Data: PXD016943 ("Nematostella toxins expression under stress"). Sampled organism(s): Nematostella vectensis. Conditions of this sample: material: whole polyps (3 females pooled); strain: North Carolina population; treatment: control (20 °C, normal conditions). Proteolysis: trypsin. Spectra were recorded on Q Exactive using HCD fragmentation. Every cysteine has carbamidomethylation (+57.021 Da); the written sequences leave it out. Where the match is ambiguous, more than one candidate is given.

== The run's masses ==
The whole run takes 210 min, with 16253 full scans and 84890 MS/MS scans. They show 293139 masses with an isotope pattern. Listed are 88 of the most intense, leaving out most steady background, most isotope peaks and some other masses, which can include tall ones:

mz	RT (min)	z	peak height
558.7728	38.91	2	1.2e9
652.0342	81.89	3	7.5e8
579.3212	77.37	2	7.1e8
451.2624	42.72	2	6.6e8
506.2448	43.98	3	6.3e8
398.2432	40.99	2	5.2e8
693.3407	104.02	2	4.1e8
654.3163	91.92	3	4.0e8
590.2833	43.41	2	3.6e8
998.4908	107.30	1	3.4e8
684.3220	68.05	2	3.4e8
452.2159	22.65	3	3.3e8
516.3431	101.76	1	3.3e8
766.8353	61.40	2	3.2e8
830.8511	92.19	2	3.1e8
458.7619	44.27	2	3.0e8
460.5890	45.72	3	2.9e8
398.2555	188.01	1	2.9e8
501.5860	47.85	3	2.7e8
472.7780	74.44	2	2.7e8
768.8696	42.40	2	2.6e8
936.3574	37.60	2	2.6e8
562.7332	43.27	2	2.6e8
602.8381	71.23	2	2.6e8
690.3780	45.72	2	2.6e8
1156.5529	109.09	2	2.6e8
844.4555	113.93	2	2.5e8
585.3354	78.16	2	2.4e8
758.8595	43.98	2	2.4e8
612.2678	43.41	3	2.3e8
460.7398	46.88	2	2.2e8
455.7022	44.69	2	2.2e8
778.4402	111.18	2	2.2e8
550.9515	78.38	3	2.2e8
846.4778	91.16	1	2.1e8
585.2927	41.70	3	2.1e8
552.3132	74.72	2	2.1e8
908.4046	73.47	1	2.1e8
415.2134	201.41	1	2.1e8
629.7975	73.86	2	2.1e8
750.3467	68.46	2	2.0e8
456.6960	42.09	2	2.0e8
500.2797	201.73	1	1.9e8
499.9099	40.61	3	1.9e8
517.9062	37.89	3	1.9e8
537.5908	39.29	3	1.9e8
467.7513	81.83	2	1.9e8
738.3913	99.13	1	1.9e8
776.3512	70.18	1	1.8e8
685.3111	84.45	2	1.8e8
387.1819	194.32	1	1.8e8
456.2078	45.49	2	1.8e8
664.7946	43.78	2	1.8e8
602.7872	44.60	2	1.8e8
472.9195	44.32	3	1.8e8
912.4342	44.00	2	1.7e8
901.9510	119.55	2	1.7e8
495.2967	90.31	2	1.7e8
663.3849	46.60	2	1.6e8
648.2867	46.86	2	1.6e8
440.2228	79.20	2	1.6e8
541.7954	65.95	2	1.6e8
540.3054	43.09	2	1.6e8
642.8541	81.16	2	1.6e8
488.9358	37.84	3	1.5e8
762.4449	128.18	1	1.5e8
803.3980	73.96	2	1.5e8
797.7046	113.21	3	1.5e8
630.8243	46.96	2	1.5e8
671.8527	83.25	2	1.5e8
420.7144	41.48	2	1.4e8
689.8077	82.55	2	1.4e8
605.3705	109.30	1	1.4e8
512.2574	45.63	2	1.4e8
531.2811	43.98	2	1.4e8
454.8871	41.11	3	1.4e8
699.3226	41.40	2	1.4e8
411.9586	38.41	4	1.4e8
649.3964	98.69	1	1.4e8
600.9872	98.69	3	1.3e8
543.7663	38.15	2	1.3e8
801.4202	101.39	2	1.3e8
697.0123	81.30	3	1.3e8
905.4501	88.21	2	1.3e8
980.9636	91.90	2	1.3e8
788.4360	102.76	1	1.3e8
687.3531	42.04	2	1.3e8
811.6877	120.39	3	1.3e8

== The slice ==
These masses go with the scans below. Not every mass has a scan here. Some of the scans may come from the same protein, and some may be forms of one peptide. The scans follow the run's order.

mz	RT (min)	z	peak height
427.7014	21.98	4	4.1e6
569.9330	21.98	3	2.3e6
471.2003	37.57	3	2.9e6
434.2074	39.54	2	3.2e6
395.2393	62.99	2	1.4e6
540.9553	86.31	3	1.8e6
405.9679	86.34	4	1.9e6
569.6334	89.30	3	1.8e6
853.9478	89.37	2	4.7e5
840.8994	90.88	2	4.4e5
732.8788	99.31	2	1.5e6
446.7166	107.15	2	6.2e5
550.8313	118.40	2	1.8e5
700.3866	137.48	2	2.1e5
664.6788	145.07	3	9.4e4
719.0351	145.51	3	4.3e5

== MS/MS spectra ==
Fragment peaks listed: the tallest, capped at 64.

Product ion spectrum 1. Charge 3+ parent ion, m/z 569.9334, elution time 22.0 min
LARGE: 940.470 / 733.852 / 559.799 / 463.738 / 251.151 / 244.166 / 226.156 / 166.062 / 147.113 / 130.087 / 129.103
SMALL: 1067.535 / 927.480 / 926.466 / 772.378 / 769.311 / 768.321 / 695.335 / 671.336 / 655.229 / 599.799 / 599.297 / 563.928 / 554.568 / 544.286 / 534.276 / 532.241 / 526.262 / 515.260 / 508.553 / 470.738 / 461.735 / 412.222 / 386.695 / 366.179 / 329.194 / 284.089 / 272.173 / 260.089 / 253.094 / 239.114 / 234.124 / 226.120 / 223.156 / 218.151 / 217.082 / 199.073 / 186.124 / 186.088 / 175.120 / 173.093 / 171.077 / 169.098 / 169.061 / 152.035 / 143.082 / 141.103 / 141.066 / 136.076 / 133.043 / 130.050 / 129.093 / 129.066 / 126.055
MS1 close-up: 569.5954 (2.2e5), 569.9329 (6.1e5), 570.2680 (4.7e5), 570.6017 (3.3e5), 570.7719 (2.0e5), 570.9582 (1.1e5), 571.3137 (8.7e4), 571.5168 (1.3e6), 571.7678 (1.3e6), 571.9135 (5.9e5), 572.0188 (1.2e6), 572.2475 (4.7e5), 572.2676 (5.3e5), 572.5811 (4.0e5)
Peak assignments:
147.113 → y1
218.151 → y2
534.276 → y5
671.336 → y6
772.378 → y7
386.695 → y7++
940.470 → y9
470.738 → y9++
532.241 → y15+++
251.151 → b2
366.179 → b3
768.321 → b7
129.103 → y1-H2O
130.087 → y1-NH3
461.735 → y9-H2O++
526.262 → y10-H2O++
223.156 → a2
563.928 → p-H2O+++
260.089 → internal DGS
Top candidate: IHDGSEEPATHNAMAK
Match confidence: very high
Lower-ranked matches: none close

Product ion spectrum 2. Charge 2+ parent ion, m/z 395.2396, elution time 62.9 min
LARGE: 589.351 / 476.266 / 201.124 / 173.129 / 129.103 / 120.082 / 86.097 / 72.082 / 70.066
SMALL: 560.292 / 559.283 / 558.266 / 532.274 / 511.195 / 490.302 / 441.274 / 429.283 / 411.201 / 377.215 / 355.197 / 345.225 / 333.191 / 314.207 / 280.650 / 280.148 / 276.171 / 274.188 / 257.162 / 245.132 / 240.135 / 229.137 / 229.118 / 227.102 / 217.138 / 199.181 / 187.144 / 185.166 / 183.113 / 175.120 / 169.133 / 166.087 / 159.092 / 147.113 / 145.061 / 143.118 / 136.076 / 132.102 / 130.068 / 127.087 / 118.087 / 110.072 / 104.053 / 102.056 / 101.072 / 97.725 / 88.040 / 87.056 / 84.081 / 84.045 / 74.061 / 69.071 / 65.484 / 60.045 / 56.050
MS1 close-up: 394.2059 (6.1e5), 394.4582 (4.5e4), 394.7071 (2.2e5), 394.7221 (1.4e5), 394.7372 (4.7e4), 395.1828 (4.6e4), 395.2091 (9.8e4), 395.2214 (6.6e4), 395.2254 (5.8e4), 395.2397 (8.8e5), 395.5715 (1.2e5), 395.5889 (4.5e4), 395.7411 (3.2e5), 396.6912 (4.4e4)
Peak assignments:
175.120 → y1
274.188 → y2
345.225 → y3
476.266 → y4
589.351 → y5
201.124 → b2
314.207 → b3
257.162 → y2-NH3
183.113 → b2-H2O
60.045 → a1
173.129 → a2
217.138 → internal IM-CO
245.132 → internal IM
72.082 → imm(V)
86.097 → imm(L/I)
104.053 → imm(M)
Top candidate: SLIMAVR
Match confidence: high
Lower-ranked matches: none close

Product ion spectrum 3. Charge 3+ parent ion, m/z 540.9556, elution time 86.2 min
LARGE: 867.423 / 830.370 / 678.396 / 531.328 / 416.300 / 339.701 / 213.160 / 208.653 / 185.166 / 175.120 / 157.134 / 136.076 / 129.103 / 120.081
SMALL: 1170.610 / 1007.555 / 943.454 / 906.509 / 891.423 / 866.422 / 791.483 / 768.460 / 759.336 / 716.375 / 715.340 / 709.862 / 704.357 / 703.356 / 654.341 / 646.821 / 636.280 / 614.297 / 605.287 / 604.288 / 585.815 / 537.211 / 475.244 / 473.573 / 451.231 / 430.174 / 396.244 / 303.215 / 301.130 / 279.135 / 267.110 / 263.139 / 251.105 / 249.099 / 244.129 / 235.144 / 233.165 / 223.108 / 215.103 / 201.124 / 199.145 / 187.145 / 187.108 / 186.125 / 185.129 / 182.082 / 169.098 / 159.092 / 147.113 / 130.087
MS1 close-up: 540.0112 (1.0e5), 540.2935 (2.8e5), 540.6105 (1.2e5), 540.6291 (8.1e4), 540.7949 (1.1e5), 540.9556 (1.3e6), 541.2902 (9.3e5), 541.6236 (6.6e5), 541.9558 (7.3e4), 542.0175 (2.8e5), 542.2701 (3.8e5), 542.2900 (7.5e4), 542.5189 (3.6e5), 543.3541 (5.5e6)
Peak assignments:
175.120 → y1
303.215 → y2
416.300 → y3
208.653 → y3++
531.328 → y4
678.396 → y5
339.701 → y5++
791.483 → y6
396.244 → y6++
906.509 → y7
1007.555 → y8
1170.610 → y9
585.815 → y9++
654.341 → y10++
185.129 → b2
451.231 → b4
614.297 → b5
715.340 → b6
830.370 → b7
943.454 → b8
709.862 → y11-H2O++
157.134 → a2
249.099 → internal EH-H2O
267.110 → internal EH
301.130 → internal HY
430.174 → internal EHY
120.081 → imm(F)
136.076 → imm(Y)
Top candidate: ALEHYTDIFDIKR
Match confidence: very high
Lower-ranked matches: none close

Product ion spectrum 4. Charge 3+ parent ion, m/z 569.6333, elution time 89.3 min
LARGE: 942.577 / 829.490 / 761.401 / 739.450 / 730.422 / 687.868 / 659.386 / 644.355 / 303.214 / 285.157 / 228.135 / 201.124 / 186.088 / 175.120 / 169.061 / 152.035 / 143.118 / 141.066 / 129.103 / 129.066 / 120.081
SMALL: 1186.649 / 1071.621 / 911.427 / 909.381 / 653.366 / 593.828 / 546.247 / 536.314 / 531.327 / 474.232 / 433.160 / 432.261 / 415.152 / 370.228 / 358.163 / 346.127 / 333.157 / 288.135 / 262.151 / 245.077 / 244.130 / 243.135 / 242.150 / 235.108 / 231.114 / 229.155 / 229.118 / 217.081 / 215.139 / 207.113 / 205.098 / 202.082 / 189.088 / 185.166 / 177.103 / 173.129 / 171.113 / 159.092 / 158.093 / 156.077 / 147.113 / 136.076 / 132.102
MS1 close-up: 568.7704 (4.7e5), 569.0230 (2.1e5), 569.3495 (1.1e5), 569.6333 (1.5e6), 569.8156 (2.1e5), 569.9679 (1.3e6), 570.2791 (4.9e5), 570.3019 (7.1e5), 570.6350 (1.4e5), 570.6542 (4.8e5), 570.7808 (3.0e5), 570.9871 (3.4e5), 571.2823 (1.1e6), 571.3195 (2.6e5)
Peak assignments:
175.120 → y1
303.214 → y2
432.261 → y3
531.327 → y4
659.386 → y5
730.422 → y6
829.490 → y7
942.577 → y8
1071.621 → y9
536.314 → y9++
1186.649 → y10
593.828 → y10++
644.355 → y11++
687.868 → y12++
761.401 → y13++
186.088 → b2
333.157 → b3
169.061 → b2-NH3
158.093 → a2
143.118 → internal VA-CO
171.113 → internal VA
189.088 → internal ST
201.124 → internal VE-CO
207.113 → internal FS-CO
215.139 → internal EL-CO
228.135 → internal QV
229.118 → internal VE
235.108 → internal FS
243.135 → internal EL
245.077 → internal DE
346.127 → internal TDE
358.163 → internal DEL
433.160 → internal STDE
120.081 → imm(F)
Top candidate: GQFSTDELVAQVEKR
Match confidence: very high
Lower-ranked matches: none close

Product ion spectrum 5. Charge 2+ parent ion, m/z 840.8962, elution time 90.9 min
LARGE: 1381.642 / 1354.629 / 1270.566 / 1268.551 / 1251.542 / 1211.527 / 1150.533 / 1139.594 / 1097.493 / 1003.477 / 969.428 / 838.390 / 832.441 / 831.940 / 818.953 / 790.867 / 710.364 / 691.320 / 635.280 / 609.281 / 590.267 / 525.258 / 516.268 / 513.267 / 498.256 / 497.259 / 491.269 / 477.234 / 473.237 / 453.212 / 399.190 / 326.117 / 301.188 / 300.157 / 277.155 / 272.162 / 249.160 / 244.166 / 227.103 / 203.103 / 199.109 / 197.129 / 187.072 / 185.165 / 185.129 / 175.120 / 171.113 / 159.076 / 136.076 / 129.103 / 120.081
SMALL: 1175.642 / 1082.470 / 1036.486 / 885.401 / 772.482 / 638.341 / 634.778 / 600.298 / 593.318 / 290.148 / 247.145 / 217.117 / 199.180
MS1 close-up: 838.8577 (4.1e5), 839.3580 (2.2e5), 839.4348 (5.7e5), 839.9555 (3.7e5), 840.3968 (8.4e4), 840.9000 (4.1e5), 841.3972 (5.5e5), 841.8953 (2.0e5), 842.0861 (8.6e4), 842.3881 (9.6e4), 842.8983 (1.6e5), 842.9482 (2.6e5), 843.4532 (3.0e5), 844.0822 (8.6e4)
Peak assignments:
175.120 → y1
290.148 → y2
453.212 → y3
590.267 → y4
691.320 → y5
838.390 → y6
969.428 → y7
1097.493 → y8
1211.527 → y9
1268.551 → y10
634.778 → y10++
1381.642 → y11
187.072 → b2
300.157 → b3
1251.542 → y10-NH3
159.076 → a2
272.162 → a3
171.113 → internal LG
185.129 → internal AI
120.081 → imm(F)
136.076 → imm(Y)
Top candidate: DAILGNQMFTHYDR
Match confidence: very high
Lower-ranked matches: none close

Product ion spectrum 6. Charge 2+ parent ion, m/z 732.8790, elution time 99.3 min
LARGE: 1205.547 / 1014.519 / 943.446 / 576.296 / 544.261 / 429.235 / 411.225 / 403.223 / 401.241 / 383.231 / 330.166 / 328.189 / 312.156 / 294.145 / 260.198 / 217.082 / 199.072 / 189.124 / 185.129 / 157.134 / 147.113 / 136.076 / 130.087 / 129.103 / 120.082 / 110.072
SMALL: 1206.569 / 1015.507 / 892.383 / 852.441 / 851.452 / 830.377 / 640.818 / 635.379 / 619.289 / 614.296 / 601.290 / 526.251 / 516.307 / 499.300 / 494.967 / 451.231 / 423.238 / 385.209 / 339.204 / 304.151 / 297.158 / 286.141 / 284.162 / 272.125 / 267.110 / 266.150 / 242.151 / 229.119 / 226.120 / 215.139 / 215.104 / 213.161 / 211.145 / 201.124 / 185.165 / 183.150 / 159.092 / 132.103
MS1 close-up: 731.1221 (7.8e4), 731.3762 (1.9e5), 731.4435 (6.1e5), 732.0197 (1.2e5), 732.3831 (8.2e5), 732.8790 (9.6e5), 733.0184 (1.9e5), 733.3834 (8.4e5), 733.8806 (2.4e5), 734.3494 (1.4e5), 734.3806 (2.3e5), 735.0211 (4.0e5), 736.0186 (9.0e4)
Relative to scan 3, the neutral mass is about 156.10 Da lighter. The peaks in common include that scan's b2, b4, b5, b7 and b8. Shifted by that mass: that scan's y2 to 147.113 (y1 here), y3 to 260.198 (y2 here), y6 to 635.379 (y5 here), y8 to 851.452 (y7 here), y9 to 1014.519 (y8 here).
Peak assignments:
147.113 → y1
260.198 → y2
635.379 → y5
851.452 → y7
1014.519 → y8
576.296 → y9++
640.818 → y10++
185.129 → b2
451.231 → b4
614.296 → b5
830.377 → b7
943.446 → b8
1205.547 → b10
129.103 → y1-H2O
130.087 → y1-NH3
157.134 → a2
423.238 → a4
312.156 → internal TDI-H2O
330.166 → internal TDI
110.072 → imm(H)
120.082 → imm(F)
136.076 → imm(Y)
Top candidate: ALEHYTDIFDIK
Match confidence: very high
Lower-ranked matches: none close

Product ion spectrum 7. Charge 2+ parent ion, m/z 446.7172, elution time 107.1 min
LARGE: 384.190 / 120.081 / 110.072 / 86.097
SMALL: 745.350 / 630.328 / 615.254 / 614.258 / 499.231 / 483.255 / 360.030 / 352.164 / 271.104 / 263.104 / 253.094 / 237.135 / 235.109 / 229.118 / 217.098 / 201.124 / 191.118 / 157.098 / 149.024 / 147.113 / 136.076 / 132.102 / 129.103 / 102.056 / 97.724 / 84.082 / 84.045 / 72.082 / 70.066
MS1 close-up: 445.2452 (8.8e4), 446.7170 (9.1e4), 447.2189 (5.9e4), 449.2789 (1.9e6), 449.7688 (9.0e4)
Peak assignments:
132.102 → y1
384.190 → y3
483.255 → y4
630.328 → y5
745.350 → y6
263.104 → b2
229.118 → y2-H2O
235.109 → a2
237.135 → internal VH
253.094 → internal HD
352.164 → internal VHD
499.231 → internal DFVH
72.082 → imm(V)
86.097 → imm(L/I)
110.072 → imm(H)
120.081 → imm(F)
Top candidate: FDFVHDL
Match confidence: very high
Lower-ranked matches: none close

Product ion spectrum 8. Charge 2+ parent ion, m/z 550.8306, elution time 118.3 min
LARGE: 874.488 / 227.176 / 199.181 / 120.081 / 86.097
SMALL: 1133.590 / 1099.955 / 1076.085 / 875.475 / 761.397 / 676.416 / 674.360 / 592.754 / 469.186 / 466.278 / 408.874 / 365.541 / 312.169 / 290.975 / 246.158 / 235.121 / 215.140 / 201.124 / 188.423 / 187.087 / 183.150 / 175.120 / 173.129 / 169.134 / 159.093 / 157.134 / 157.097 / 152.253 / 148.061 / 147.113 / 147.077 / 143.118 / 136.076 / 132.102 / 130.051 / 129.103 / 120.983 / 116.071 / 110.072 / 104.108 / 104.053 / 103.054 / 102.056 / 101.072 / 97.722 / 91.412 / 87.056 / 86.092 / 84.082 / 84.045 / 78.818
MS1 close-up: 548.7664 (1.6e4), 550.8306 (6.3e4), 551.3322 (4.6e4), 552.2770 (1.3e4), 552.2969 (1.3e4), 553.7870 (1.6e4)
Peak assignments:
175.120 → y1
246.158 → y2
674.360 → y5
761.397 → y6
874.488 → y7
227.176 → b2
199.181 → a2
173.129 → internal LS-CO
201.124 → internal LS
84.045 → imm(E-H2O)
86.097 → imm(L/I)
102.056 → imm(E)
159.093 → imm(W)
Top candidate: LLLSWLEAR
Match confidence: high
Lower-ranked matches: none close

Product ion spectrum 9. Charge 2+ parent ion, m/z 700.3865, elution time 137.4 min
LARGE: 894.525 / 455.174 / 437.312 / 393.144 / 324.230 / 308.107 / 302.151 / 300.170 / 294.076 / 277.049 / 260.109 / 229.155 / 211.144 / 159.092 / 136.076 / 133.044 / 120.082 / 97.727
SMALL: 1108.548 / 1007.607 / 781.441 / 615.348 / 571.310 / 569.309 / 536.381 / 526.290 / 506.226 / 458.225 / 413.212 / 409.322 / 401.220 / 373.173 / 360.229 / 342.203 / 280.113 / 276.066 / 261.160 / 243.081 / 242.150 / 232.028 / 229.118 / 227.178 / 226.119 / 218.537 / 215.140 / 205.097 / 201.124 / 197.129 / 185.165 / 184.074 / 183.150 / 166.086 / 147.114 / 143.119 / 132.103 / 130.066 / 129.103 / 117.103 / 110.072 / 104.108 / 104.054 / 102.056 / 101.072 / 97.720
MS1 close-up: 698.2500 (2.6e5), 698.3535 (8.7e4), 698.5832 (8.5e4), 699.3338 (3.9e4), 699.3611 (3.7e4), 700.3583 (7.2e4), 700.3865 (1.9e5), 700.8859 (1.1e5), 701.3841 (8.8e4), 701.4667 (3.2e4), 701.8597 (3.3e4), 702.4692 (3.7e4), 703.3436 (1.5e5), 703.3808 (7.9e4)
Peak assignments:
294.076 → y2
393.144 → y3
506.226 → y4
215.140 → b2
458.225 → b4
571.310 → b5
781.441 → b7
894.525 → b8
1007.607 → b9
276.066 → y2-H2O
197.129 → b2-H2O
324.230 → internal LPL
437.312 → internal LPLI
536.381 → internal PLIIV
101.072 → imm(Q)
133.044 → imm(C(cam))
Top candidate: LTDQLPLIIVCD
Match confidence: very high
Lower-ranked matches: none close

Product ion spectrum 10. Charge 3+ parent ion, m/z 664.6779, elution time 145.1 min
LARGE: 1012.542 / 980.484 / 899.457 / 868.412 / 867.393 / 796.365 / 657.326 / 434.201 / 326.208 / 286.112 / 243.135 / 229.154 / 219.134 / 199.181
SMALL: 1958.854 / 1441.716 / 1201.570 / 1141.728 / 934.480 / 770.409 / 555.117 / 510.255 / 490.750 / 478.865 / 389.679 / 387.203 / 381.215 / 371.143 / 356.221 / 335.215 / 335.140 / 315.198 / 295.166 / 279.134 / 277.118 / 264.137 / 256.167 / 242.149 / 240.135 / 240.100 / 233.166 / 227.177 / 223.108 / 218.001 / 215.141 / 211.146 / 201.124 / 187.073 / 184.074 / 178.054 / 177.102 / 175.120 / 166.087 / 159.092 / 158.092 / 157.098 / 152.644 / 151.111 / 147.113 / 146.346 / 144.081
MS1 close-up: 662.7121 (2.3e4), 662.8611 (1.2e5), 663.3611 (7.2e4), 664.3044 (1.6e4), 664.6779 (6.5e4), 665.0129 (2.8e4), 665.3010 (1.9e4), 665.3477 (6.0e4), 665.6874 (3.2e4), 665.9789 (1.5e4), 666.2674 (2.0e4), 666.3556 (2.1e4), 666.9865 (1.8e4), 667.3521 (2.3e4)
Peak assignments:
147.113 → y1
381.215 → y3
510.255 → y4
657.326 → y5
770.409 → y6
899.457 → y7
1012.542 → y8
796.365 → b7
867.393 → b8
434.201 → b8++
980.484 → b9
490.750 → b9++
389.679 → b7-H2O++
356.221 → internal LIE
Top candidate: HDQLSTNALIELFESFK
Match confidence: very high
Lower-ranked matches: none close

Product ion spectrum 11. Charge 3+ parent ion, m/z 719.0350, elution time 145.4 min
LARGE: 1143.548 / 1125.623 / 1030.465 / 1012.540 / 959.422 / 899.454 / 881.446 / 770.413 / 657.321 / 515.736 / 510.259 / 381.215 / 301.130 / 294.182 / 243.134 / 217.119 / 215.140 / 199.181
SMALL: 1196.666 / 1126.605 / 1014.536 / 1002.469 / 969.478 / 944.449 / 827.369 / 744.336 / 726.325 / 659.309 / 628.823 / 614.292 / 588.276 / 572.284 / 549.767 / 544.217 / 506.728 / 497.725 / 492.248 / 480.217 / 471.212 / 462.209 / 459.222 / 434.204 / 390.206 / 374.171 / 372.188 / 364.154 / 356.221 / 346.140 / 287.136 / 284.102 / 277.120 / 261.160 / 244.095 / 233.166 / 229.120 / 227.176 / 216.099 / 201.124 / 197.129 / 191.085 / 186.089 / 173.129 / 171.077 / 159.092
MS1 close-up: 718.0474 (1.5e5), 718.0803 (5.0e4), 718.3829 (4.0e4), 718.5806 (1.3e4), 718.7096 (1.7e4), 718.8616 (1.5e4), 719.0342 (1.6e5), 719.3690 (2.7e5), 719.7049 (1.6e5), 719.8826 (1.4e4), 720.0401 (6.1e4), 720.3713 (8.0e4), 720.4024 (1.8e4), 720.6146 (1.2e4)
Against scan 10, this peptide measures about 163.07 Da heavier. Shared peaks include that scan's y3, y4, y5, y6, y7 and y8. Shifted by that mass, divided by the ion's charge: scan 10's b7 to 959.422 (b8 here), b8 to 1030.465 (b9 here), b8++ to 515.736 (b9++ here), b9 to 1143.548 (b10 here), b9++ to 572.284 (b10++ here).
Peak assignments:
294.182 → y2
381.215 → y3
510.259 → y4
657.321 → y5
770.413 → y6
899.454 → y7
1012.540 → y8
1125.623 → y9
1196.666 → y10
301.130 → b2
544.217 → b4
744.336 → b6
959.422 → b8
480.217 → b8++
1030.465 → b9
515.736 → b9++
1143.548 → b10
572.284 → b10++
628.823 → b11++
492.248 → y4-H2O
881.446 → y7-H2O
726.325 → b6-H2O
364.154 → b6-NH3++
827.369 → b7-H2O
471.212 → b8-H2O++
506.728 → b9-H2O++
1002.469 → a9
173.129 → internal LS-CO
186.089 → internal NA
199.181 → internal LI-CO
201.124 → internal LS
215.140 → internal IE-CO
216.099 → internal TN
227.176 → internal LI
233.166 → internal LF-CO
243.134 → internal IE
244.095 → internal DQ
261.160 → internal LF
277.120 → internal FE
287.136 → internal TNA
356.221 → internal LIE
374.171 → internal STNA
390.206 → internal ELF
Top candidate: YHDQLSTNALIELFESFK
Match confidence: very high
Lower-ranked matches: none close

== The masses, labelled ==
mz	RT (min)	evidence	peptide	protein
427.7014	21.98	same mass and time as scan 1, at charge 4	IHDGSEEPATHNAMAK	Clathrin heavy chain (A7RVC0)
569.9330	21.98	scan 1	IHDGSEEPATHNAMAK	Clathrin heavy chain (A7RVC0)
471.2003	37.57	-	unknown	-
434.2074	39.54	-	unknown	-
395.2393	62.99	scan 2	SLIMAVR	Clathrin heavy chain (A7RVC0)
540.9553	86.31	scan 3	ALEHYTDIFDIKR	Clathrin heavy chain (A7RVC0)
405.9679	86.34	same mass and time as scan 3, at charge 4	ALEHYTDIFDIKR	Clathrin heavy chain (A7RVC0)
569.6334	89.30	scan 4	GQFSTDELVAQVEKR	Clathrin heavy chain (A7RVC0)
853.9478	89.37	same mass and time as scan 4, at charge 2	GQFSTDELVAQVEKR	Clathrin heavy chain (A7RVC0)
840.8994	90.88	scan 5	DAILGNQMFTHYDR	Clathrin heavy chain (A7RVC0)
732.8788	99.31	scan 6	ALEHYTDIFDIK	Clathrin heavy chain (A7RVC0)
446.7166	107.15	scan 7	FDFVHDL	Clathrin heavy chain (A7RVC0)
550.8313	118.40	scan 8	LLLSWLEAR	Clathrin heavy chain (A7RVC0)
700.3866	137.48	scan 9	LTDQLPLIIVCD	Clathrin heavy chain (A7RVC0)
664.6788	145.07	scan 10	HDQLSTNALIELFESFK	Clathrin heavy chain (A7RVC0)
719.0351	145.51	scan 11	YHDQLSTNALIELFESFK	Clathrin heavy chain (A7RVC0)

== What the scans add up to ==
- Scans 1, 2, 3, 4, 5, 6, 7, 8, 9, 10 and 11: 11 peptides of Clathrin heavy chain (NEMVEDRAFT_v1g163153, A7RVC0). These scans cover residues 598-611, 627-639, 690-707, 769-780, 782-788, 832-853 and 858-882 of its 1677 residues.